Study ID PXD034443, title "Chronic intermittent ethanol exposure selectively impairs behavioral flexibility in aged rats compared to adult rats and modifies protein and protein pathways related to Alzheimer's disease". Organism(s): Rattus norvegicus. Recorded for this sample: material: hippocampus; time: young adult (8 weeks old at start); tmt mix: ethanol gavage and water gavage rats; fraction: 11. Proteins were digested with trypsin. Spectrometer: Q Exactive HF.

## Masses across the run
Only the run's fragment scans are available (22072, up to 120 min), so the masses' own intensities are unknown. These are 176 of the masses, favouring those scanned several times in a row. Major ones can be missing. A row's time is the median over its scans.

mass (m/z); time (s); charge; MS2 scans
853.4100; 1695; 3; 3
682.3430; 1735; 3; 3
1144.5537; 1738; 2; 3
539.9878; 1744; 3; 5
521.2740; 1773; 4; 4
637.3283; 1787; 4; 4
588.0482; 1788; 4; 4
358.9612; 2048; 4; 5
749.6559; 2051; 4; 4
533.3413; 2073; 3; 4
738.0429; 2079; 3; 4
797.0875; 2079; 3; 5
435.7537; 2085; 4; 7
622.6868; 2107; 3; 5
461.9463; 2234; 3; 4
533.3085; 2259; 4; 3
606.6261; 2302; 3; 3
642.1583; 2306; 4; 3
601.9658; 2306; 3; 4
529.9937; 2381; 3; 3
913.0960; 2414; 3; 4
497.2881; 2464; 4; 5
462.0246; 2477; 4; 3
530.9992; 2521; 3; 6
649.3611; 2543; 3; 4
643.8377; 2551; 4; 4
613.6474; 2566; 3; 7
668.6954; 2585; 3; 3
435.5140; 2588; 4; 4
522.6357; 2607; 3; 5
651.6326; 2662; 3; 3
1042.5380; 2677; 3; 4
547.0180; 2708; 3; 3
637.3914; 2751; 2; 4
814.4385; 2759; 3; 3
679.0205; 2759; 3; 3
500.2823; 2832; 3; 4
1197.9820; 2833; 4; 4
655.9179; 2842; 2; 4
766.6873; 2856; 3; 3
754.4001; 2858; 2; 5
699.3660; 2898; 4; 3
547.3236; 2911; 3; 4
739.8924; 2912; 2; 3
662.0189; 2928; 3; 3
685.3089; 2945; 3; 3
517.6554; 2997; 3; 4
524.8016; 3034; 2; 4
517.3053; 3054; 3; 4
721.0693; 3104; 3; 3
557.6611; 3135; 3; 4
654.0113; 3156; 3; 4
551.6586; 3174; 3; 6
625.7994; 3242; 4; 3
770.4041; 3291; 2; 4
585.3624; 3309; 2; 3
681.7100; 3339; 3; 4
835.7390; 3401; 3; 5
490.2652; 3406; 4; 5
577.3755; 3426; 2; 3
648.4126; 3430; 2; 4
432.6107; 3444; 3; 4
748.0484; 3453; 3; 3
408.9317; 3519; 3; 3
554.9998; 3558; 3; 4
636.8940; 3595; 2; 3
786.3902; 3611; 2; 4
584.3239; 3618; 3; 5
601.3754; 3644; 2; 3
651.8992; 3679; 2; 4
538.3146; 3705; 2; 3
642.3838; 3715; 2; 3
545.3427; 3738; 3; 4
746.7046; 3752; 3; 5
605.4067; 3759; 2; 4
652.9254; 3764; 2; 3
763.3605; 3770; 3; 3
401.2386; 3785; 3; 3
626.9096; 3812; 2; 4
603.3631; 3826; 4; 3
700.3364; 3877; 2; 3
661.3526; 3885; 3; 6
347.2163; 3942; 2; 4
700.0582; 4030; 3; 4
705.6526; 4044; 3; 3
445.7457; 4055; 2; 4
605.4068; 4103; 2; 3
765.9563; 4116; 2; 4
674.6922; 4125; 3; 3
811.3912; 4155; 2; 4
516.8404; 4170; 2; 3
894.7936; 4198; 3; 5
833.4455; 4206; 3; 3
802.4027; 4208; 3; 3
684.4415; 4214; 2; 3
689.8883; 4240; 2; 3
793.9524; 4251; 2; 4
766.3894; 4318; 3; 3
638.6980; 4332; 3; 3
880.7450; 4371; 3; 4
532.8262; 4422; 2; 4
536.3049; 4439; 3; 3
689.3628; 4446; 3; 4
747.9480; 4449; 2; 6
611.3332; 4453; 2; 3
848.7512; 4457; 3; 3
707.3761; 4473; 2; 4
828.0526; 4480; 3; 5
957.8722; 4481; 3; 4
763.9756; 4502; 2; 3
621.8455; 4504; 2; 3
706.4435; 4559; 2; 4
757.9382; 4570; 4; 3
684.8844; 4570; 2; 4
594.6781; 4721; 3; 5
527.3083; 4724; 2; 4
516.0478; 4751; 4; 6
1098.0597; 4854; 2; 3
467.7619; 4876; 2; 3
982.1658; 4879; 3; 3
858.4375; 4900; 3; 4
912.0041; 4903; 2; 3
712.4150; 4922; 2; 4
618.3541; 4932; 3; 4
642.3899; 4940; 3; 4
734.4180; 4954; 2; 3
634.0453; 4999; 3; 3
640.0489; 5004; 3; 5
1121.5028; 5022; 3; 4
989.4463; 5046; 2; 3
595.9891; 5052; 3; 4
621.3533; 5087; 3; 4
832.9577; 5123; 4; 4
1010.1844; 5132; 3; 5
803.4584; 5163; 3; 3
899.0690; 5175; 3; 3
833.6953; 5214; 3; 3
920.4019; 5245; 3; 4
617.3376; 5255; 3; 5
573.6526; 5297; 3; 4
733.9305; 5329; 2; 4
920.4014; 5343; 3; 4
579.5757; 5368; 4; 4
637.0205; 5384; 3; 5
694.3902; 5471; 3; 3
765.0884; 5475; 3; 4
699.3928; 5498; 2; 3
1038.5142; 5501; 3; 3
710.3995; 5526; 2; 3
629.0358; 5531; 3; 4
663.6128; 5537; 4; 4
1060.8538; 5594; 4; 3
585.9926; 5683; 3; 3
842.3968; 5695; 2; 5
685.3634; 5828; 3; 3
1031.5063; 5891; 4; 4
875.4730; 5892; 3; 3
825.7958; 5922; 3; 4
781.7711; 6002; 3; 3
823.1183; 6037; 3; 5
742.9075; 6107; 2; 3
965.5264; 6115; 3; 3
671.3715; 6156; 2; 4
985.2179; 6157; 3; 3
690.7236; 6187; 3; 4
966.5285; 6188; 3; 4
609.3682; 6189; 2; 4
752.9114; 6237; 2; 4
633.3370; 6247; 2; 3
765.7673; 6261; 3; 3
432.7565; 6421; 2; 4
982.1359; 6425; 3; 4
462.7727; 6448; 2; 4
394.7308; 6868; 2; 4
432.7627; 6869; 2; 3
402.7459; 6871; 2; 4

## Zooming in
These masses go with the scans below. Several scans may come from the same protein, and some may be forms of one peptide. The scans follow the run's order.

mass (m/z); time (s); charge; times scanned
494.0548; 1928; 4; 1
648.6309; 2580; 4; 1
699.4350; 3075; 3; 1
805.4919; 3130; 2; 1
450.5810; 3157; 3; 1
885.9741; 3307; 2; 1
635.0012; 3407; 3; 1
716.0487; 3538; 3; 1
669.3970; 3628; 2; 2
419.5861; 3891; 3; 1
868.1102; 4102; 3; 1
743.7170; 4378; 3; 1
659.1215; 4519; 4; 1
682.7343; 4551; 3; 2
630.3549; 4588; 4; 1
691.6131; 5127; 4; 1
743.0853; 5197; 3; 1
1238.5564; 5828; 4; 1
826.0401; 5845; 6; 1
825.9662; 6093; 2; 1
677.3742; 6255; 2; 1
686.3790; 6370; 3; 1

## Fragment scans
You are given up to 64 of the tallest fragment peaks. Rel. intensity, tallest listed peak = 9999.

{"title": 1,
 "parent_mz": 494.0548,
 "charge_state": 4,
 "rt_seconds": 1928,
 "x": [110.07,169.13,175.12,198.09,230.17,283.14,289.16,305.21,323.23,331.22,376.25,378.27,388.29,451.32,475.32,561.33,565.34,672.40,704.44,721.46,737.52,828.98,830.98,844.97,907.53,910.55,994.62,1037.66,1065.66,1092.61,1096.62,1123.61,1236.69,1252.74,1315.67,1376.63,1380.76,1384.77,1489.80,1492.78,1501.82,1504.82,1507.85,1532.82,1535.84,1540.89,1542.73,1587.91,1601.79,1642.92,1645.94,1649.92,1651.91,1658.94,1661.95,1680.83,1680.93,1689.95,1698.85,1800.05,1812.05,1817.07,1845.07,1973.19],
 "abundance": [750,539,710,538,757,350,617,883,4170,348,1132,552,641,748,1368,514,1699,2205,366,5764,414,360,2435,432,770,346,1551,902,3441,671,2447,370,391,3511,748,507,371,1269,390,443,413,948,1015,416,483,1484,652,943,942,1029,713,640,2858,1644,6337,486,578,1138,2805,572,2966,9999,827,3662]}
Labelled peaks:
  451.32 y(1) +K[TMTpro]
  721.46 y(3) +NR
  907.53 y(5) +AD
  1123.61 y(7) +SE
  1236.69 y(8) +L
  737.52 b(1) +[TMTpro]-K[TMTpro]
  1252.74 b(6)
  704.44 y(3)-NH3
  1973.19 prec
  305.21 intact tag
Suggested sequence: [TMTpro]-K[TMTpro]LSEADNRK[TMTpro]
ID confidence: 90%
From: Translocon-associated protein subunit gamma (Ssr3, Q08013)

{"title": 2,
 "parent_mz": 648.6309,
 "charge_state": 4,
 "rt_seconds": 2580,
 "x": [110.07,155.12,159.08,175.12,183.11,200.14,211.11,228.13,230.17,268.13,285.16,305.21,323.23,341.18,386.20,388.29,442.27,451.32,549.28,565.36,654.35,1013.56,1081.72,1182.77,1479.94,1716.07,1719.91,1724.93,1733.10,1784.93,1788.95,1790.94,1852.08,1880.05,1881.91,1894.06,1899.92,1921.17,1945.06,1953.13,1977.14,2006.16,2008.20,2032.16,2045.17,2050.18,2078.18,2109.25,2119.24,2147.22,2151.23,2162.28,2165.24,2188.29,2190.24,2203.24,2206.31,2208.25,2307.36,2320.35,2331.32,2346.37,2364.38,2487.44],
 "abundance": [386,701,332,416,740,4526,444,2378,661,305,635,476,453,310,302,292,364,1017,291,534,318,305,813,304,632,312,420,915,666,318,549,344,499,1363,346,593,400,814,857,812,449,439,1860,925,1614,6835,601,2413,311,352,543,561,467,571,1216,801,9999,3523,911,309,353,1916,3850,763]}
Labelled peaks:
  451.32 y(1) +K[TMTpro]
  1081.72 y(4) +PTK[TMTpro]
  1182.77 y(5) +T
  1479.94 y(8) +PSI
  1733.10 y(10) +PR
  1921.17 y(12) +ST
  2008.20 y(13) +S
  2109.25 y(14) +T
  2206.31 y(15) +P
  2307.36 y(16) +T
  2364.38 y(17) +G
  228.13 b(2) +NL
  285.16 b(3) +G
  386.20 b(4) +T
  1716.07 y(10)-NH3
  2188.29 y(15)-H2O
  2346.37 y(17)-H2O
  211.11 b(2)-NH3
  268.13 b(3)-NH3
  200.14 a(2)
  159.08 int. GT
  305.21 intact tag
Suggested sequence: NLGTPTSSTPRPSITPTK[TMTpro]K[TMTpro]
ID confidence: 99%
From: C2CD2-like (C2cd2l, F7EUW3)

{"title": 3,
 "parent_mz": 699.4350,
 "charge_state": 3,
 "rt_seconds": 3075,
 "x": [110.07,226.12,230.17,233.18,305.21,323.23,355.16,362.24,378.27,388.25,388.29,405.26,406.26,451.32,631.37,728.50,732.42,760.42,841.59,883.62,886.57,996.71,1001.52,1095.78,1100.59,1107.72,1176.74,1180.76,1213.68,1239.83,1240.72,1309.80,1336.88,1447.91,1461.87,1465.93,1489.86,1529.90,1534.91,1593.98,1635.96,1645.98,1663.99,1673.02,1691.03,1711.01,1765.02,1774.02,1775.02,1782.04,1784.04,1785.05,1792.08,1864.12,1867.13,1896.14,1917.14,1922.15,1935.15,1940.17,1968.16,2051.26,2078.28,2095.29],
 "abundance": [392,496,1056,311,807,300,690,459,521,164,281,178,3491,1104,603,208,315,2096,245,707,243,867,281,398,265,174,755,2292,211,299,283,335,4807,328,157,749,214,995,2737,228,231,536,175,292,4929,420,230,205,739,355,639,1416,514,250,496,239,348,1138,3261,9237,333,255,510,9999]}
Labelled peaks:
  451.32 y(1) +K[TMTpro]
  883.62 y(2) +K[TMTpro]
  996.71 y(3) +L
  1095.78 y(4) +V
  1239.83 y(6) +GS
  1336.88 y(7) +P
  1465.93 y(8) +E
  1593.98 y(9) +Q
  1691.03 y(10) +P
  406.26 b(1) +[TMTpro]-T
  631.37 b(3) +PQ
  760.42 b(4) +E
  1001.52 b(7) +PGS
  1100.59 b(8) +V
  1213.68 b(9) +L
  1645.98 b(10) +K[TMTpro]
  1447.91 y(8)-H2O
  1673.02 y(10)-H2O
  378.27 a(1)
  732.42 a(4)
  355.16 int. PQE
  886.57 int. PGSVLK[TMTpro]
  305.21 intact tag
Suggested sequence: [TMTpro]-TPQEPGSVLK[TMTpro]K[TMTpro]
ID confidence: 99%
From: Guanine nucleotide-binding protein-like 1 (Gnl1, Q6MG06)

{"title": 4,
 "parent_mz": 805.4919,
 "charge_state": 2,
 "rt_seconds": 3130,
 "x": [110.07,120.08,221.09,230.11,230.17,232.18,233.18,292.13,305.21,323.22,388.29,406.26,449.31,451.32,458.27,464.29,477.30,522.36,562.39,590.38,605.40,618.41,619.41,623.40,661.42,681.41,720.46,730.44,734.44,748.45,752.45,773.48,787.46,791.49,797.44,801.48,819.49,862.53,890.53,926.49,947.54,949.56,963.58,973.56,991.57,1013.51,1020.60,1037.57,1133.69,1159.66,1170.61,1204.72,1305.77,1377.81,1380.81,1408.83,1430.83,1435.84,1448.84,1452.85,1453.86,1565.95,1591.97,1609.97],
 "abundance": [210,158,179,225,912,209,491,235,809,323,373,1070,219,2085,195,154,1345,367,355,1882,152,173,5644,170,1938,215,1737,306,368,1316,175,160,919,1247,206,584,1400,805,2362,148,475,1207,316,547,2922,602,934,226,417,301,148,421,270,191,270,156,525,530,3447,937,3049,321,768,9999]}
Labelled peaks:
  451.32 y(1) +K[TMTpro]
  522.36 y(2) +A
  619.41 y(3) +P
  720.46 y(4) +T
  791.49 y(5) +A
  862.53 y(6) +A
  949.56 y(7) +S
  1020.60 y(8) +A
  1133.69 y(9) +L
  1204.72 y(10) +A
  406.26 b(1) +[TMTpro]-T
  477.30 b(2) +A
  590.38 b(3) +L
  661.42 b(4) +A
  748.45 b(5) +S
  819.49 b(6) +A
  890.53 b(7) +A
  991.57 b(8) +T
  1159.66 b(10) +PA
  773.48 y(5)-H2O
  730.44 b(5)-H2O
  801.48 b(6)-H2O
  973.56 b(8)-H2O
  449.31 a(2)
  562.39 a(3)
  963.58 a(8)
  1609.97 prec
  230.11 int. ASA
  305.21 intact tag
Suggested sequence: [TMTpro]-TALASAATPAK[TMTpro]
ID confidence: 99%
From: Formin 2 (Fmn2, A0A8I6AUE2)

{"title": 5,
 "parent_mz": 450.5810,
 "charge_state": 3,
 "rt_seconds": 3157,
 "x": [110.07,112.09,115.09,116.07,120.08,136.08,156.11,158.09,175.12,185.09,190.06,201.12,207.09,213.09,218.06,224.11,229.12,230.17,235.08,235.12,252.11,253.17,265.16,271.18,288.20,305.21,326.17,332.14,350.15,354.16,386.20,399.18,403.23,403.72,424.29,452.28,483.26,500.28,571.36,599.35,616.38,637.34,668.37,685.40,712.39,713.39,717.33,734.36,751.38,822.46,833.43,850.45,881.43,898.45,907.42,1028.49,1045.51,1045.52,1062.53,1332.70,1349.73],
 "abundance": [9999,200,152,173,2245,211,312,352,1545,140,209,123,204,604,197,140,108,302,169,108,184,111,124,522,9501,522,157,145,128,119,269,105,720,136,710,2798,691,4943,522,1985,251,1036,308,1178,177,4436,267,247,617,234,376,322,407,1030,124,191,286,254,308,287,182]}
Labelled peaks:
  175.12 y(1) +R
  288.20 y(2) +L
  403.23 y(3) +D
  500.28 y(4) +P
  637.34 y(5) +H
  751.38 y(6) +N
  898.45 y(7) +F
  452.28 b(1) +[TMTpro]-F
  599.35 b(2) +F
  713.39 b(3) +N
  850.45 b(4) +H
  1062.53 b(6) +PD
  158.09 y(1)-NH3
  271.18 y(2)-NH3
  386.20 y(3)-NH3
  483.26 y(4)-NH3
  734.36 y(6)-NH3
  881.43 y(7)-NH3
  833.43 b(4)-NH3
  1045.51 b(6)-NH3
  424.29 a(1)
  571.36 a(2)
  685.40 a(3)
  822.46 a(4)
  1349.73 prec
  185.09 int. PD-CO
  201.12 int. DL-CO
  213.09 int. PD
  224.11 int. NH-CO
  229.12 int. DL
  235.12 int. HP
  252.11 int. NH
  326.17 int. PDL
  350.15 int. HPD
  399.18 int. FNH
  110.07 Imm-H
  112.09 Imm-R-NH3
  120.08 Imm-F
  305.21 intact tag
Suggested sequence: [TMTpro]-FFNHPDLR
ID confidence: 99%
From: NADH dehydrogenase [ubiquinone] iron-sulfur protein 3, mitochondrial (Ndufs3, D3ZG43)

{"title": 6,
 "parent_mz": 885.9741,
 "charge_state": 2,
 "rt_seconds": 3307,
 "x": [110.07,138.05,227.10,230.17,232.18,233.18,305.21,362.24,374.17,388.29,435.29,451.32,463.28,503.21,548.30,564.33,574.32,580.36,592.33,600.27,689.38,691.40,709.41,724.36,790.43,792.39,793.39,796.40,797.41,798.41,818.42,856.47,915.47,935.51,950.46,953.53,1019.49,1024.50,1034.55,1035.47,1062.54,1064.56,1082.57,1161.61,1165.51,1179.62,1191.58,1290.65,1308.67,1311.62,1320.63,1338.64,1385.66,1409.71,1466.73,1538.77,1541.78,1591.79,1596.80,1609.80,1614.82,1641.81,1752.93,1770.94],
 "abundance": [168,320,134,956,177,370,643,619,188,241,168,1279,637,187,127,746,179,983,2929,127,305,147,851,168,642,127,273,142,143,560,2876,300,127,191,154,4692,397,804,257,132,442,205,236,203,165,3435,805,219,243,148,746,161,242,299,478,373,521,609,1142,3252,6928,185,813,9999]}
Labelled peaks:
  451.32 y(1) +K[TMTpro]
  580.36 y(2) +E
  709.41 y(3) +E
  856.47 y(4) +F
  953.53 y(5) +P
  1082.57 y(6) +E
  1179.62 y(7) +P
  1308.67 y(8) +E
  1409.71 y(9) +T
  362.24 b(1) +[TMTpro]-G
  463.28 b(2) +T
  592.33 b(3) +E
  689.38 b(4) +P
  818.42 b(5) +E
  915.47 b(6) +P
  1062.54 b(7) +F
  1191.58 b(8) +E
  1320.63 b(9) +E
  691.40 y(3)-H2O
  935.51 y(5)-H2O
  1064.56 y(6)-H2O
  1161.61 y(7)-H2O
  1290.65 y(8)-H2O
  574.32 b(3)-H2O
  435.29 a(2)
  564.33 a(3)
  790.43 a(5)
  1034.55 a(7)
  1770.94 prec
  227.10 int. EP
  374.17 int. EPF
  503.21 int. EPFE
  600.27 int. PEPFE
  305.21 intact tag
Suggested sequence: [TMTpro]-GTEPEPFEEK[TMTpro]
ID confidence: 99%
From: Large ribosomal subunit protein uL2m (Mrpl2, Q498T4)

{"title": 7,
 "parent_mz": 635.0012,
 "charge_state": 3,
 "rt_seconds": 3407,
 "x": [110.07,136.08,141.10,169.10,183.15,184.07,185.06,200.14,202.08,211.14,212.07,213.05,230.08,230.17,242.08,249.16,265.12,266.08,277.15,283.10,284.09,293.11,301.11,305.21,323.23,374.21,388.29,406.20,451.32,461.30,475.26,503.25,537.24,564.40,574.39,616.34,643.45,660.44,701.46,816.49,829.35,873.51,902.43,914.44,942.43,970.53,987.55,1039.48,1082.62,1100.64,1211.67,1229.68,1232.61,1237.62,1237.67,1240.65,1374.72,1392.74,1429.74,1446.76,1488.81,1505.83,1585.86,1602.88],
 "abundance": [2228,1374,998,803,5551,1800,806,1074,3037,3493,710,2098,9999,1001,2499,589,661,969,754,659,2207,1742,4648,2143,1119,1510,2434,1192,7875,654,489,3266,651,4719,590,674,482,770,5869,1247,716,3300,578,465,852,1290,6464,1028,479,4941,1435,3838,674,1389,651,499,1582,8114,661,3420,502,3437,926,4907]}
Labelled peaks:
  451.32 y(1) +K[TMTpro]
  564.40 y(2) +L
  701.46 y(3) +H
  816.49 y(4) +D
  873.51 y(5) +G
  987.55 y(6) +N
  1100.64 y(7) +I
  1229.68 y(8) +E
  1392.74 y(9) +Y
  1505.83 y(10) +L
  1602.88 y(11) +P
  230.08 b(2) +ND
  301.11 b(3) +A
  970.53 y(6)-NH3
  1082.62 y(7)-H2O
  1211.67 y(8)-H2O
  1374.72 y(9)-H2O
  1488.81 y(10)-NH3
  1585.86 y(11)-NH3
  212.07 b(2)-H2O
  213.05 b(2)-NH3
  283.10 b(3)-H2O
  284.09 b(3)-NH3
  202.08 a(2)
  141.10 int. AP-CO
  169.10 int. AP
  183.15 int. PL-CO
  211.14 int. PL
  249.16 int. LY-CO
  265.12 int. YE-CO
  277.15 int. LY
  293.11 int. YE
  374.21 int. PLY
  406.20 int. LYE
  503.25 int. PLYE
  616.34 int. PLYEI
  110.07 Imm-H
  136.08 Imm-Y
  305.21 intact tag
Suggested sequence: NDAPLYEINGDHLK[TMTpro]
ID confidence: 99%
From: Glypican 4 (Gpc4, Q642B0)

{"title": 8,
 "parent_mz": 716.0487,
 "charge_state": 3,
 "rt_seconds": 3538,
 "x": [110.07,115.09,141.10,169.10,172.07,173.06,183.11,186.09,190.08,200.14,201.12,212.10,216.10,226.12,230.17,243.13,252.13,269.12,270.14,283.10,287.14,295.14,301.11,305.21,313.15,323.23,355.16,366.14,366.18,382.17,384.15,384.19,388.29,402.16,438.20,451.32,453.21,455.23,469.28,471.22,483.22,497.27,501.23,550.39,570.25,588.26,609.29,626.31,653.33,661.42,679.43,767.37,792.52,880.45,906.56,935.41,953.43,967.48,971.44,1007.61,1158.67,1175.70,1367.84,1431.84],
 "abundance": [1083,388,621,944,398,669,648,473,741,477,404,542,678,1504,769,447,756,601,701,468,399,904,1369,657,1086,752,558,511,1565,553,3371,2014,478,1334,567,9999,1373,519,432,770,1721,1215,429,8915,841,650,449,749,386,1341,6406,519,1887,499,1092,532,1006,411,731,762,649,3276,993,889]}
Labelled peaks:
  451.32 y(1) +K[TMTpro]
  550.39 y(2) +V
  679.43 y(3) +E
  792.52 y(4) +L
  906.56 y(5) +N
  1007.61 y(6) +T
  1175.70 y(8) +PA
  173.06 b(2) +DG
  301.11 b(3) +Q
  402.16 b(4) +T
  501.23 b(5) +V
  588.26 b(6) +S
  971.44 b(10)
  661.42 y(3)-H2O
  1158.67 y(8)-NH3
  283.10 b(3)-H2O
  384.15 b(4)-H2O
  483.22 b(5)-H2O
  570.25 b(6)-H2O
  953.43 b(10)-H2O
  141.10 int. AP-CO
  169.10 int. AP
  183.11 int. TV-H2O
  186.09 int. GQ
  201.12 int. TV
  216.10 int. QS
  226.12 int. PQ
  243.13 int. LE
  252.13 int. PAT-H2O
  269.12 int. GQT-H2O
  270.14 int. PAT
  287.14 int. GQT
  295.14 int. SPQ-H2O
  313.15 int. SPQ
  384.19 int. PQSA
  497.27 int. PATNL
  626.31 int. PATNLE
  305.21 intact tag
Suggested sequence: DGQTVSPQSAPATNLEVK[TMTpro]
ID confidence: 99%
From: Electroneutral sodium bicarbonate exchanger 1 (Slc4a8, Q6RVG2)

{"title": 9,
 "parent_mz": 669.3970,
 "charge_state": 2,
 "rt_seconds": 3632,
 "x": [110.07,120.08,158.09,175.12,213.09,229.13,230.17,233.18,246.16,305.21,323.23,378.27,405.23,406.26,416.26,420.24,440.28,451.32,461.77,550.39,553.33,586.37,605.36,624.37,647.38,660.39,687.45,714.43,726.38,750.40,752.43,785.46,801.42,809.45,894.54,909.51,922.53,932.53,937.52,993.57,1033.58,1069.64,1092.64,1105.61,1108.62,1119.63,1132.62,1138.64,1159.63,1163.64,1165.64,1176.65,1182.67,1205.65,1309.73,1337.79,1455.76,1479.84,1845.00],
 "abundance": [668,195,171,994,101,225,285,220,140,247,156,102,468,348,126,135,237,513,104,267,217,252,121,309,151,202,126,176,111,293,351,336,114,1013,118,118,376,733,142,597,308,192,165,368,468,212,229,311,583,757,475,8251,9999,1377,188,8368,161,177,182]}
Labelled peaks:
  175.12 y(1) +R
  246.16 y(2) +A
  416.26 y(4) +AV
  586.37 y(6) +GL
  714.43 y(7) +Q
  785.46 y(8) +A
  932.53 y(9) +F
  406.26 b(1) +[TMTpro]-T
  553.33 b(2) +F
  624.37 b(3) +A
  752.43 b(4) +Q
  809.45 b(5) +G
  922.53 b(6) +L
  993.57 b(7) +A
  1092.64 b(8) +V
  158.09 y(1)-NH3
  229.13 y(2)-NH3
  378.27 a(1)
  894.54 a(6)
  660.39 prec-H2O++
  1337.79 prec
  120.08 Imm-F
  305.21 intact tag
Suggested sequence: [TMTpro]-TFAQGLAVAR
ID confidence: 99%
From: Glypican 4 (Gpc4, Q642B0)

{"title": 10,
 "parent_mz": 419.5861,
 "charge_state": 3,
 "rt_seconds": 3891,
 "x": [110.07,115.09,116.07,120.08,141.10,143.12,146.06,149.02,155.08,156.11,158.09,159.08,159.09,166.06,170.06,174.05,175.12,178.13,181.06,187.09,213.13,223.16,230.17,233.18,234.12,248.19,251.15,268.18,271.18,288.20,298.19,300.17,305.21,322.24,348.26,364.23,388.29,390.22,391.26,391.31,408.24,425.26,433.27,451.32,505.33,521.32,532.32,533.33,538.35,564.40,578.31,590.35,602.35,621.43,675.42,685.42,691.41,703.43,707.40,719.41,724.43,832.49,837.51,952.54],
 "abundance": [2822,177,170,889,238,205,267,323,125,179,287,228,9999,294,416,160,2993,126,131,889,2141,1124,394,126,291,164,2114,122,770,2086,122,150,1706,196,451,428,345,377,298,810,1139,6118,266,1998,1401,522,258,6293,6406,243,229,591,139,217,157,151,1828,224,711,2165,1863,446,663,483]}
Labelled peaks:
  175.12 y(1) +R
  288.20 y(2) +I
  425.26 y(3) +H
  213.13 y(3)++
  538.35 y(4) +L
  724.43 y(5) +W
  837.51 y(6) +L
  533.33 b(2) +[TMTpro]-DL
  719.41 b(3) +W
  832.49 b(4) +L
  158.09 y(1)-NH3
  271.18 y(2)-NH3
  408.24 y(3)-NH3
  521.32 y(4)-NH3
  707.40 y(5)-NH3
  505.33 a(2)
  691.41 a(3)
  223.16 int. LH-CO
  251.15 int. LH
  300.17 int. LW
  364.23 int. LHI
  110.07 Imm-H
  159.09 Imm-W
  305.21 intact tag
Suggested sequence: [TMTpro]-DLWLHIR
ID confidence: 99%
From: Glutamyl aminopeptidase (Enpep, P50123)

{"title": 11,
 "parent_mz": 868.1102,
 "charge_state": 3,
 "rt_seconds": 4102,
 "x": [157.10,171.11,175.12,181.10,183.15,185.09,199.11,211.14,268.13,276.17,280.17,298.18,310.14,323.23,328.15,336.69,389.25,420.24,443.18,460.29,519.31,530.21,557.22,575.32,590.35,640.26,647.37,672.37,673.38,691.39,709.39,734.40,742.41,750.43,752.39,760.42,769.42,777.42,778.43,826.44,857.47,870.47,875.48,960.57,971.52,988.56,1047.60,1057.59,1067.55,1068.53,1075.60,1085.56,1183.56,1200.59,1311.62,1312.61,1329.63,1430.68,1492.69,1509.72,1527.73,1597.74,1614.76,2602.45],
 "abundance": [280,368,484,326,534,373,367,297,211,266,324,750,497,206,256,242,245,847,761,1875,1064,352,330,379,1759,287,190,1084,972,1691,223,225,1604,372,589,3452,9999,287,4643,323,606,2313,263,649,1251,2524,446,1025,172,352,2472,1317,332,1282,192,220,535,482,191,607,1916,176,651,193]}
Labelled peaks:
  175.12 y(1) +R
  276.17 y(2) +T
  389.25 y(3) +L
  460.29 y(4) +A
  575.32 y(5) +D
  672.37 y(6) +P
  336.69 y(6)++
  769.42 y(7) +P
  870.47 y(8) +T
  971.52 y(9) +T
  1085.56 y(10) +N
  1200.59 y(11) +N[Deamidated]
  1329.63 y(12) +E
  1430.68 y(13) +T
  1527.73 y(14) +P
  1614.76 y(15) +S
  420.24 b(1) +[TMTpro]-D
  519.31 b(2) +V
  590.35 b(3) +A
  691.39 b(4) +T
  778.43 b(5) +S
  875.48 b(6) +P
  988.56 b(7) +I
  1075.60 b(8) +S
  752.39 y(7)-NH3
  1067.55 y(10)-H2O
  1068.53 y(10)-NH3
  1183.56 y(11)-NH3
  1311.62 y(12)-H2O
  1312.61 y(12)-NH3
  1509.72 y(14)-H2O
  1597.74 y(15)-NH3
  673.38 b(4)-H2O
  760.42 b(5)-H2O
  857.47 b(6)-H2O
  1057.59 b(8)-H2O
  750.43 a(5)
  960.57 a(7)
  1047.60 a(8)
  157.10 int. SP-CO
  171.11 int. VA
  181.10 int. PT-H2O
  183.15 int. PI-CO
  185.09 int. SP
  199.11 int. PT
  211.14 int. PI
  280.17 int. SPI-H2O
  298.18 int. SPI
  310.14 int. PPD
  328.15 int. PTE
  443.18 int. PTEN[Deamidated]
  557.22 int. PTEN[Deamidated]N
Suggested sequence: [TMTpro]-DVATSPISPTEN[Deamidated]NTTPPDALTR
ID confidence: 99%
From: Serine/threonine-protein kinase PAK 1 (Pak1, P35465)

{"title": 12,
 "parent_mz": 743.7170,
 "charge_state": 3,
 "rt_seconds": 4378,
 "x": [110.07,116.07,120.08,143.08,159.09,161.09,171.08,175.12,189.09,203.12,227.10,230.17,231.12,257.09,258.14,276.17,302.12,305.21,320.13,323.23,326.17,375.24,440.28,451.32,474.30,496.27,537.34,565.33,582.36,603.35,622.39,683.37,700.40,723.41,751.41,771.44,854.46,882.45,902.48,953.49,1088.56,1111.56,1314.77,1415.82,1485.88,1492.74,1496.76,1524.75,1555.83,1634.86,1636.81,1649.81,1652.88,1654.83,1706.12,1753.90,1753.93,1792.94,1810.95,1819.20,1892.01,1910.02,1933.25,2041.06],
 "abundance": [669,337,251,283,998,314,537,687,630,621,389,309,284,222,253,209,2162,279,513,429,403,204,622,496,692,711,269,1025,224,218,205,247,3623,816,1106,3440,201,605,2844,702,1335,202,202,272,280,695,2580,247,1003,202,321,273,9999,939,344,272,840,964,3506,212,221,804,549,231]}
Labelled peaks:
  175.12 y(1) +R
  276.17 y(2) +T
  375.24 y(3) +V
  474.30 y(4) +V
  603.35 y(5) +E
  700.40 y(6) +P
  771.44 y(7) +A
  902.48 y(8) +M
  1088.56 y(9) +W
  723.41 b(4)
  683.37 y(6)-NH3
  326.17 int. PEV
  159.09 Imm-W
  305.21 intact tag
Suggested sequence: [TMTpro]-STMVGTPYWMAPEVVTR
ID confidence: 99%
From: Serine/threonine-protein kinase PAK 1 (Pak1, P35465) (or a close relative)

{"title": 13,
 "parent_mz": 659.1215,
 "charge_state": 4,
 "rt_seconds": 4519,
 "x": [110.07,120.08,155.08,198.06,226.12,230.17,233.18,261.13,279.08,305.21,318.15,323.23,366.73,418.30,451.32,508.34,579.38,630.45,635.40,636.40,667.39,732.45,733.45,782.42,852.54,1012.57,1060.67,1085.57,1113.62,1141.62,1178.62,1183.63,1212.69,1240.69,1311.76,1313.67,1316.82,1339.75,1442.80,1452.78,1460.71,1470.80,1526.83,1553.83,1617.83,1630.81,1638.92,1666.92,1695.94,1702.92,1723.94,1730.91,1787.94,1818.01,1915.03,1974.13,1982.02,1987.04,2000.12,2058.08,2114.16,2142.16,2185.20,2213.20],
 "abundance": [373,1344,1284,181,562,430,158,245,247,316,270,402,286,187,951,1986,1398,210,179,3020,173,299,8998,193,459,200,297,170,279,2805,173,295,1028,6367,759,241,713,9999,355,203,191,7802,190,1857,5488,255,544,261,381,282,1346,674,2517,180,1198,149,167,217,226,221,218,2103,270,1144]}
Labelled peaks:
  451.32 y(1) +K[TMTpro]
  508.34 y(2) +G
  579.38 y(3) +A
  636.40 y(4) +G
  733.45 y(5) +P
  852.54 b(2) +[TMTpro]-K[TMTpro]D
  1012.57 b(3) +C[Carbamidomethyl]
  1141.62 b(4) +E
  1240.69 b(5) +V
  1339.75 b(6) +V
  1470.80 b(7) +M
  1617.83 b(8) +M[Oxidation]
  1730.91 b(9) +I
  1787.94 b(10) +G
  1452.78 b(7)-H2O
  1553.83 b(8)-CH4SO
  1666.92 b(9)-CH4SO
  1723.94 b(10)-CH4SO
  1113.62 a(4)
  1212.69 a(5)
  1311.76 a(6)
  1442.80 a(7)
  1702.92 a(9)
  155.08 int. PG
  226.12 int. PGA
  261.13 int. M[Oxidation]I
  279.08 int. MM[Oxidation]
  318.15 int. M[Oxidation]IG
  305.21 intact tag
Suggested sequence: [TMTpro]-K[TMTpro]DC[Carbamidomethyl]EVVMM[Oxidation]IGLPGAGK[TMTpro]
ID confidence: 98%
From: Heterogeneous nuclear ribonucleoprotein U (Hnrnpu, Q6IMY8)

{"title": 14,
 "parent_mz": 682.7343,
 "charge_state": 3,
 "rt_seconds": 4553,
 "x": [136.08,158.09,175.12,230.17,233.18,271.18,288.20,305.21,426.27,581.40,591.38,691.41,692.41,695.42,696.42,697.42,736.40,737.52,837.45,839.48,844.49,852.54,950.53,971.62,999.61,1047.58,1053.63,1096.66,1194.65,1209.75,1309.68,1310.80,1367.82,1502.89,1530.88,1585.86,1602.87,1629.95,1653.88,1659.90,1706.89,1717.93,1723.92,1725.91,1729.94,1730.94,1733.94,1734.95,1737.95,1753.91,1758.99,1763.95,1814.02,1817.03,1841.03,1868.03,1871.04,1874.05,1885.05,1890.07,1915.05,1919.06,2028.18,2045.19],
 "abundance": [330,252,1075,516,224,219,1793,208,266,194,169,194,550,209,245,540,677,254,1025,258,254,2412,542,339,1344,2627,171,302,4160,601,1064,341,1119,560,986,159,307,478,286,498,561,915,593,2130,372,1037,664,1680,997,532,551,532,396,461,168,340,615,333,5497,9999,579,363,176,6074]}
Labelled peaks:
  175.12 y(1) +R
  288.20 y(2) +L
  736.40 y(6)
  837.45 y(7) +T
  950.53 y(8) +L
  1047.58 y(9) +P
  1194.65 y(10) +F
  1309.68 y(11) +D
  737.52 b(1) +[TMTpro]-K[TMTpro]
  852.54 b(2) +D
  999.61 b(3) +F
  1096.66 b(4) +P
  1209.75 b(5) +L
  1310.80 b(6) +T
  1367.82 b(7) +G
  1530.88 b(8) +Y
  1629.95 b(9) +V
  1758.99 b(10) +E
  158.09 y(1)-NH3
  271.18 y(2)-NH3
  971.62 a(3)
  1502.89 a(8)
  136.08 Imm-Y
  305.21 intact tag
Suggested sequence: [TMTpro]-K[TMTpro]DFPLTGYVELR
ID confidence: 99%
From: NADH dehydrogenase [ubiquinone] iron-sulfur protein 3, mitochondrial (Ndufs3, D3ZG43)

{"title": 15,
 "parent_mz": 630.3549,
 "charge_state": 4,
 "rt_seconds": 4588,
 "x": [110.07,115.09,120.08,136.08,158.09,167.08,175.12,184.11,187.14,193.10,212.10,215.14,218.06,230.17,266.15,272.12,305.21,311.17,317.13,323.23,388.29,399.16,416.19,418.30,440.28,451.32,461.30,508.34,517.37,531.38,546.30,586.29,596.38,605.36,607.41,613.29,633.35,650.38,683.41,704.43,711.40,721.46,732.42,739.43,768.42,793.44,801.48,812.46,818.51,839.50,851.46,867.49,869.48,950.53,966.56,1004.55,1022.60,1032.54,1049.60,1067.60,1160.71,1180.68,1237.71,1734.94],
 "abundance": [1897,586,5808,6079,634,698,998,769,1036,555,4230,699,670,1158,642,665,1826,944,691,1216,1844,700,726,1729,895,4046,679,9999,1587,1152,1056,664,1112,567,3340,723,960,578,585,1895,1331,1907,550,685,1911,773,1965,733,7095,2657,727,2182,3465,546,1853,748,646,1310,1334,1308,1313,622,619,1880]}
Labelled peaks:
  451.32 y(1) +K[TMTpro]
  508.34 y(2) +G
  607.41 y(3) +V
  721.46 y(4) +N
  818.51 y(5) +P
  1022.60 y(7) +GF
  596.38 b(2) +YK[TMTpro]
  711.40 b(3) +D
  768.42 b(4) +G
  867.49 b(5) +V
  966.56 b(6) +V
  1067.60 b(7) +T
  1180.68 b(8) +I
  1237.71 b(9) +G
  704.43 y(4)-NH3
  801.48 y(5)-NH3
  1049.60 b(7)-H2O
  839.50 a(5)
  184.11 int. PN-CO
  187.14 int. TI-CO
  212.10 int. PN
  215.14 int. TI
  218.06 int. GC[Carbamidomethyl]
  272.12 int. DGV
  311.17 int. PNV
  317.13 int. GC[Carbamidomethyl]V
  416.19 int. GFPN
  605.36 int. K[TMTpro]DG
  120.08 Imm-F
  136.08 Imm-Y
  305.21 intact tag
Suggested sequence: YK[TMTpro]DGVVTIGC[Carbamidomethyl]VGFPNVGK[TMTpro]
ID confidence: 99%
From: Guanine nucleotide-binding protein-like 1 (Gnl1, Q6MG06)

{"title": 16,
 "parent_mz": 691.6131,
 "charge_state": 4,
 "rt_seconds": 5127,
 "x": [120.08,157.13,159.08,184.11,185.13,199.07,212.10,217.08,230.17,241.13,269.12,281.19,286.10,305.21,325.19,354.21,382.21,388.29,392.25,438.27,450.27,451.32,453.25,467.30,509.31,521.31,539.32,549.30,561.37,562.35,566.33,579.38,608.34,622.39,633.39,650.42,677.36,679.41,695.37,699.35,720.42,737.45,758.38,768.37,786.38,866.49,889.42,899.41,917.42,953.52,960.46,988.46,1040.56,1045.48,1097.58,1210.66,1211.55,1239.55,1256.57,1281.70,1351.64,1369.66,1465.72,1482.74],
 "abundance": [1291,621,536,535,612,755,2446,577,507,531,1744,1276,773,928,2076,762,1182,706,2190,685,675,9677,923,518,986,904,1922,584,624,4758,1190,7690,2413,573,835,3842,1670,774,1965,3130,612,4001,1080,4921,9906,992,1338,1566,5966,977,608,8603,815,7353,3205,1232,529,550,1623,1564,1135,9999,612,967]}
Labelled peaks:
  451.32 y(1) +K[TMTpro]
  579.38 y(2) +Q
  650.42 y(3) +A
  737.45 y(4) +S
  866.49 y(5) +E
  953.52 y(6) +S
  1040.56 y(7) +S
  1097.58 y(8) +G
  1210.66 y(9) +I
  1281.70 y(10) +A
  392.25 b(1) +[TMTpro]-S
  539.32 b(2) +F
  699.35 b(3) +C[Carbamidomethyl]
  786.38 b(4) +S
  917.42 b(5) +M
  988.46 b(6) +A
  1045.48 b(7) +G
  1256.57 b(9) +PN
  1369.66 b(10) +L
  1482.74 b(11) +I
  561.37 y(2)-H2O
  562.35 y(2)-NH3
  633.39 y(3)-NH3
  720.42 y(4)-NH3
  521.31 b(2)-H2O
  768.37 b(4)-H2O
  899.41 b(5)-H2O
  1239.55 b(9)-NH3
  1351.64 b(10)-H2O
  1465.72 b(11)-NH3
  758.38 a(4)
  889.42 a(5)
  960.46 a(6)
  157.13 int. IA-CO
  159.08 int. SA
  184.11 int. PN-CO
  185.13 int. IA
  199.07 int. SE-H2O
  212.10 int. PN
  217.08 int. SE
  269.12 int. GPN
  325.19 int. PNL
  382.21 int. GPNL
  438.27 int. PNLI
  509.31 int. PNLIA
  622.39 int. PNLIAI
  120.08 Imm-F
  305.21 intact tag
Suggested sequence: [TMTpro]-SFC[Carbamidomethyl]SMAGPNLIAIGSSESAQK[TMTpro]
ID confidence: 99%
From: N(G),N(G)-dimethylarginine dimethylaminohydrolase 1 (Ddah1, O08557)

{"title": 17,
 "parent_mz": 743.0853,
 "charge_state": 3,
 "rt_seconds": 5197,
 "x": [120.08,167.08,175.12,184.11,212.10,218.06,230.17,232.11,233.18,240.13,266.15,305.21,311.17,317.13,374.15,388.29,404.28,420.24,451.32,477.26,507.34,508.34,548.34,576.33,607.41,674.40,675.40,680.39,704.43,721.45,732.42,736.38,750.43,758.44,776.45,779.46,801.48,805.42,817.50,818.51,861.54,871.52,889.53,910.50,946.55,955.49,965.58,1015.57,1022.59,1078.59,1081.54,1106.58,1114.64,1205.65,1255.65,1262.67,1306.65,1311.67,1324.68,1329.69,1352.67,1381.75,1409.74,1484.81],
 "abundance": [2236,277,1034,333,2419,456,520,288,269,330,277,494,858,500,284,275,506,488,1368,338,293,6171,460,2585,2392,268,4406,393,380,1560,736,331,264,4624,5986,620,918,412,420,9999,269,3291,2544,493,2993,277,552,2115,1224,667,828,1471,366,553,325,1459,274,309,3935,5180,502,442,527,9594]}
Against scan 15, the neutral mass is about 291.16 Da lighter. The peaks in common include scan 15's y(1), y(2), y(3), y(4), y(5) and y(7). Shifted by that mass: that scan's b(3) to 420.24 (b(1) here), b(4) to 477.26 (b(2) here), b(5) to 576.33 (b(3) here), b(6) to 675.40 (b(4) here), b(7) to 776.45 (b(5) here).
Labelled peaks:
  451.32 y(1) +K[TMTpro]
  508.34 y(2) +G
  607.41 y(3) +V
  721.45 y(4) +N
  818.51 y(5) +P
  965.58 y(6) +F
  1022.59 y(7) +G
  420.24 b(1) +[TMTpro]-D
  477.26 b(2) +G
  576.33 b(3) +V
  675.40 b(4) +V
  776.45 b(5) +T
  889.53 b(6) +I
  946.55 b(7) +G
  1106.58 b(8) +C[Carbamidomethyl]
  1205.65 b(9) +V
  1262.67 b(10) +G
  1409.74 b(11) +F
  704.43 y(4)-NH3
  801.48 y(5)-NH3
  758.44 b(5)-H2O
  871.52 b(6)-H2O
  548.34 a(3)
  861.54 a(6)
  1078.59 a(8)
  1381.75 a(11)
  184.11 int. PN-CO
  212.10 int. PN
  218.06 int. GC[Carbamidomethyl]
  311.17 int. PNV
  317.13 int. GC[Carbamidomethyl]V
  374.15 int. GC[Carbamidomethyl]VG
  120.08 Imm-F
  305.21 intact tag
Suggested sequence: [TMTpro]-DGVVTIGC[Carbamidomethyl]VGFPNVGK[TMTpro]
ID confidence: 99%
From: Guanine nucleotide-binding protein-like 1 (Gnl1, Q6MG06)

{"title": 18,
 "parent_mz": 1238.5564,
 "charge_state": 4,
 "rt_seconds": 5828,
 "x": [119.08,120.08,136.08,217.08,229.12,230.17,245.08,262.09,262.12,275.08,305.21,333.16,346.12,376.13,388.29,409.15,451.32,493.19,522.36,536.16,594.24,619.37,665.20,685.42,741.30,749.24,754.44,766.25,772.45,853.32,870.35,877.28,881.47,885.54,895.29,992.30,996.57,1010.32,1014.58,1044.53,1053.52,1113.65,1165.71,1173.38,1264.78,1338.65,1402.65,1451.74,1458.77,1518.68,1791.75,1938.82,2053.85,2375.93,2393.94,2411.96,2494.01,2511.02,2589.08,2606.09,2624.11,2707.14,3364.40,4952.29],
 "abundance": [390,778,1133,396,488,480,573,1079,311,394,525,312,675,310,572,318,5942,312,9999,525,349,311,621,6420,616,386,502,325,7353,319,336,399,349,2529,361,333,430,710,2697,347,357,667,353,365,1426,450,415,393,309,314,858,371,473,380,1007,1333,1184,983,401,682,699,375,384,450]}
Labelled peaks:
  451.32 y(1) +K[TMTpro]
  522.36 y(2) +A
  685.42 y(3) +Y
  772.45 y(4) +S
  885.54 y(5) +L
  1014.58 y(6) +E
  1113.65 y(7) +V
  1458.77 y(10) +TDE
  262.09 b(2) +TC[Carbamidomethyl]
  376.13 b(3) +N
  536.16 b(4) +C[Carbamidomethyl]
  665.20 b(5) +E
  766.25 b(6) +T
  895.29 b(7) +E
  1010.32 b(8) +D
  1173.38 b(9) +Y
  1791.75 b(12) +GEK[TMTpro]
  1938.82 b(13) +F
  2053.85 b(14) +D
  2411.96 b(17) +END
  2511.02 b(18) +V
  2624.11 b(19) +I
  3364.40 b(25)
  754.44 y(4)-H2O
  996.57 y(6)-H2O
  877.28 b(7)-H2O
  992.30 b(8)-H2O
  2393.94 b(17)-H2O
  2494.01 b(18)-NH3
  2606.09 b(19)-H2O
  2707.14 b(20)-H2O
  217.08 int. TD
  229.12 int. EV
  245.08 int. ED
  262.12 int. NF
  275.08 int. C[Carbamidomethyl]N
  333.16 int. FAN
  346.12 int. TED
  409.15 int. TC[Carbamidomethyl]F
  493.19 int. C[Carbamidomethyl]FAN
  619.37 int. GEK[TMTpro]
  120.08 Imm-F
  136.08 Imm-Y
  305.21 intact tag
Suggested sequence: TC[Carbamidomethyl]NC[Carbamidomethyl]ETEDYGEK[TMTpro]FDENDVITC[Carbamidomethyl]FANFETDEVELSYAK[TMTpro]
ID confidence: 99%
From: Heterogeneous nuclear ribonucleoprotein U (Hnrnpu, Q6IMY8)

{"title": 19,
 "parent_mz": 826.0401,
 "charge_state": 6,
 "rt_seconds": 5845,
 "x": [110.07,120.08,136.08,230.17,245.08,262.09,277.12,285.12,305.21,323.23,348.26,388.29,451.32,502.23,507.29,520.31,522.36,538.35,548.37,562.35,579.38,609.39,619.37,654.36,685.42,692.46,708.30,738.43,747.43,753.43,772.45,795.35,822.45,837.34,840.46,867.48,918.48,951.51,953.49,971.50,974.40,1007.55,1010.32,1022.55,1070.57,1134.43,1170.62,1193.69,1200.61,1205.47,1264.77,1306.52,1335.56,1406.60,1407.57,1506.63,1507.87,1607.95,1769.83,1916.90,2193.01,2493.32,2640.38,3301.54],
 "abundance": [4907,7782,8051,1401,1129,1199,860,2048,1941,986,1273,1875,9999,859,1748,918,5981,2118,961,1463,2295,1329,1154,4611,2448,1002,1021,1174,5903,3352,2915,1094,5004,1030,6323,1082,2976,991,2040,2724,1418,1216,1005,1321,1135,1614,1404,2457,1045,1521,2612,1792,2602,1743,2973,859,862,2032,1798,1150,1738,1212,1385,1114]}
Same neutral mass as scan 18, at another charge and at about the same time. Recurring here: that scan's b(2), b(8), y(1), y(2), y(3) and y(4).
Labelled peaks:
  451.32 y(1) +K[TMTpro]
  522.36 y(2) +A
  685.42 y(3) +Y
  772.45 y(4) +S
  262.09 b(2) +TC[Carbamidomethyl]
  1010.32 b(8)
  619.37 int. GEK[TMTpro]
  120.08 Imm-F
  136.08 Imm-Y
  305.21 intact tag
Suggested sequence: TC[Carbamidomethyl]NC[Carbamidomethyl]ETEDYGEK[TMTpro]FDENDVITC[Carbamidomethyl]FANFETDEVELSYAK[TMTpro]
ID confidence: 60%
From: Heterogeneous nuclear ribonucleoprotein U (Hnrnpu, Q6IMY8), if the peptide is right

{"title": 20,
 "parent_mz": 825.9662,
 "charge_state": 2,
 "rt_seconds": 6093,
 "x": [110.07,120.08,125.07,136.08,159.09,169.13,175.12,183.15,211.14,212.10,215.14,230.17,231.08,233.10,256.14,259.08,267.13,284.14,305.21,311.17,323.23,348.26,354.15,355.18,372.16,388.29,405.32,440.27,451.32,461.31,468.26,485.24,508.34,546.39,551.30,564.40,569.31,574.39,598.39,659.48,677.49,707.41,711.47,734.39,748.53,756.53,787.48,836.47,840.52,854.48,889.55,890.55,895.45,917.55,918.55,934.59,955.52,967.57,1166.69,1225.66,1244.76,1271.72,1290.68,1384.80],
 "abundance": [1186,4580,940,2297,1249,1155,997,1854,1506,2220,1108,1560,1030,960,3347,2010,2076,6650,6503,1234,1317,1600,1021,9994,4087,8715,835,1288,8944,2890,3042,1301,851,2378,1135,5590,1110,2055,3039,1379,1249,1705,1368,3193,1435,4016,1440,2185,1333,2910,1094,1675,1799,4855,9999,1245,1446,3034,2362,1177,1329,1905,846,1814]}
Labelled peaks: no assignments
Suggested sequence: no peptide assigned

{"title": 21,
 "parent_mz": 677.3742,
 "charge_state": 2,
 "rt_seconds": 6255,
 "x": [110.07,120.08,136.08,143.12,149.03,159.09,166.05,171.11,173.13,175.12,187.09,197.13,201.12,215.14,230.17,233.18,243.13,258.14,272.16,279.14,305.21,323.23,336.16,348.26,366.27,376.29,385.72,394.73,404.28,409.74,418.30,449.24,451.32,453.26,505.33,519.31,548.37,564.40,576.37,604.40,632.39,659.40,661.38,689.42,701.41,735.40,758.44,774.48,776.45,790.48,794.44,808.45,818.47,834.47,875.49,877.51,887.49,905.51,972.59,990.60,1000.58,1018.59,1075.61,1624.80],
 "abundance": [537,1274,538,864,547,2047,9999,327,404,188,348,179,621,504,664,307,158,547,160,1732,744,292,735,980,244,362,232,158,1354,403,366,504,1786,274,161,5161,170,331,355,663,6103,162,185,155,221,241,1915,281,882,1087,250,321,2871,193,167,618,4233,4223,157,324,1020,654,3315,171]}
Labelled peaks:
  166.05 y(1) +M[Oxidation]
  279.14 y(2) +I
  336.16 y(3) +G
  449.24 y(4) +L
  404.28 b(1) +[TMTpro]-V
  519.31 b(2) +D
  632.39 b(3) +I
  818.47 b(4) +W
  905.51 b(5) +S
  1018.59 b(6) +L
  1075.61 b(7) +G
  215.14 y(2)-CH4SO
  272.16 y(3)-CH4SO
  887.49 b(5)-H2O
  1000.58 b(6)-H2O
  376.29 a(1)
  604.40 a(3)
  790.48 a(4)
  877.51 a(5)
  990.60 a(6)
  143.12 int. LG-CO
  171.11 int. LG
  173.13 int. SL-CO
  201.12 int. SL
  258.14 int. SLG
  159.09 Imm-W
  305.21 intact tag
Suggested sequence: [TMTpro]-VDIWSLGIM[Oxidation]
ID confidence: 99%
From: Serine/threonine-protein kinase PAK 1 (Pak1, P35465) (or a close relative)

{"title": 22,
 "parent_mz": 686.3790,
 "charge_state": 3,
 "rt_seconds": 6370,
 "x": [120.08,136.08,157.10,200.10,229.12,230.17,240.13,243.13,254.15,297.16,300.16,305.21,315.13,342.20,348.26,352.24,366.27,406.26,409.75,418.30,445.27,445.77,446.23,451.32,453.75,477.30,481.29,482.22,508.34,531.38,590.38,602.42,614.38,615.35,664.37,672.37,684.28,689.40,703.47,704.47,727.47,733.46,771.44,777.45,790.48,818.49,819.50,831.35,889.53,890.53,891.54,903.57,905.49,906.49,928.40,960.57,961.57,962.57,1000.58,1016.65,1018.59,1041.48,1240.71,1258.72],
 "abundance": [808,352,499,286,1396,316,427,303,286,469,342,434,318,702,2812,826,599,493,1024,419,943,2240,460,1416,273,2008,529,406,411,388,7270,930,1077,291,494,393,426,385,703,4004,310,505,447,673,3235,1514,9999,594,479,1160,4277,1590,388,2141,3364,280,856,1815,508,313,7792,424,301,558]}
Labelled peaks:
  482.22 y(3) +C[Carbamidomethyl]FR
  684.28 y(5) +SD
  831.35 y(6) +F
  928.40 y(7) +P
  1041.48 y(8) +L
  418.30 b(1) +[TMTpro]-I
  531.38 b(2) +I
  602.42 b(3) +A
  733.46 b(4) +M
  790.48 b(5) +G
  903.57 b(6) +L
  1016.65 b(7) +L
  120.08 Imm-F
  305.21 intact tag
Suggested sequence: [TMTpro]-IIAMGLLLPFSDC[Carbamidomethyl]FR
ID confidence: 99%
From: Formin 2 (Fmn2, A0A8I6AUE2)
Another precursor seems to contribute: [TMTpro]-VEMLEIIEAIYK[TMTpro], charge 3, m/z 687.07; its peaks: y(1) 451.32, y(2) 614.38, b(3) 664.37, y(3) 727.47, b(4) 777.45, b(5) 906.49

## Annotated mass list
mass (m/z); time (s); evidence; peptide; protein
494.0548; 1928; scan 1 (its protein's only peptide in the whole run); [TMTpro]-K[TMTpro]LSEADNRK[TMTpro]; Ssr3 (rests on one peptide)
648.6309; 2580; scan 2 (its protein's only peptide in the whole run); NLGTPTSSTPRPSITPTK[TMTpro]K[TMTpro]; C2cd2l (rests on one peptide)
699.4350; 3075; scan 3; [TMTpro]-TPQEPGSVLK[TMTpro]K[TMTpro]; Gnl1
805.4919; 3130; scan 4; [TMTpro]-TALASAATPAK[TMTpro]; Fmn2
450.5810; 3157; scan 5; [TMTpro]-FFNHPDLR; Ndufs3
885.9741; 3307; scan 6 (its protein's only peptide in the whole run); [TMTpro]-GTEPEPFEEK[TMTpro]; Mrpl2 (rests on one peptide)
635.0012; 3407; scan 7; NDAPLYEINGDHLK[TMTpro]; Gpc4
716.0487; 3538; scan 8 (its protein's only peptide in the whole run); DGQTVSPQSAPATNLEVK[TMTpro]; Slc4a8 (rests on one peptide)
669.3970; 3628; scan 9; [TMTpro]-TFAQGLAVAR; Gpc4
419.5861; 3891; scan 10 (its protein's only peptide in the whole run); [TMTpro]-DLWLHIR; Enpep (rests on one peptide)
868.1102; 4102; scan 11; [TMTpro]-DVATSPISPTEN[Deamidated]NTTPPDALTR; Pak1
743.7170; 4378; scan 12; [TMTpro]-STMVGTPYWMAPEVVTR; Pak1 (or a close relative)
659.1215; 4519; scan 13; [TMTpro]-K[TMTpro]DC[Carbamidomethyl]EVVMM[Oxidation]IGLPGAGK[TMTpro]; Hnrnpu
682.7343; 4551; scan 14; [TMTpro]-K[TMTpro]DFPLTGYVELR; Ndufs3
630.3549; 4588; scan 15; YK[TMTpro]DGVVTIGC[Carbamidomethyl]VGFPNVGK[TMTpro]; Gnl1
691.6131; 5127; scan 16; [TMTpro]-SFC[Carbamidomethyl]SMAGPNLIAIGSSESAQK[TMTpro]; Ddah1
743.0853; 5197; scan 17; [TMTpro]-DGVVTIGC[Carbamidomethyl]VGFPNVGK[TMTpro]; Gnl1
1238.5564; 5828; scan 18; TC[Carbamidomethyl]NC[Carbamidomethyl]ETEDYGEK[TMTpro]FDENDVITC[Carbamidomethyl]FANFETDEVELSYAK[TMTpro]; Hnrnpu
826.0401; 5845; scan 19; TC[Carbamidomethyl]NC[Carbamidomethyl]ETEDYGEK[TMTpro]FDENDVITC[Carbamidomethyl]FANFETDEVELSYAK[TMTpro] (uncertain); Hnrnpu, if the peptide is right
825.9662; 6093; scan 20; unlabelled; -
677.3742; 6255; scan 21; [TMTpro]-VDIWSLGIM[Oxidation]; Pak1 (or a close relative)
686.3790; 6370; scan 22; [TMTpro]-IIAMGLLLPFSDC[Carbamidomethyl]FR; Fmn2

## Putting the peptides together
- Scans 3, 15 and 17: 3 peptides of Guanine nucleotide-binding protein-like 1 (Gnl1, Q6MG06). These scans cover residues 263-273 and 356-373 of its 607 residues.
- Scans 4 and 22: 2 peptides of Formin 2 (Fmn2, A0A8I6AUE2). These scans cover residues 441-451 and 549-563 of its 1592 residues.
- Scans 5 and 14: 2 peptides of NADH dehydrogenase [ubiquinone] iron-sulfur protein 3, mitochondrial (Ndufs3, D3ZG43). These scans cover residues 259-266 and 281-292 of its 345 residues.
- Scans 7 and 9: 2 peptides of Glypican 4 (Gpc4, Q642B0). These scans cover residues 45-58 and 220-229 of its 557 residues.
- Scans 11, 12 and 21: 3 peptides of Serine/threonine-protein kinase PAK 1 (Pak1, P35465). These scans cover residues 215-236, 421-437 and 444-452 of its 544 residues. 2 of the peptides could also come from a close relative.
- Scans 13 and 18: 2 peptides of Heterogeneous nuclear ribonucleoprotein U (Hnrnpu, Q6IMY8). These scans cover residues 362-397 and 469-484 of its 798 residues. Scan 19 may belong here too.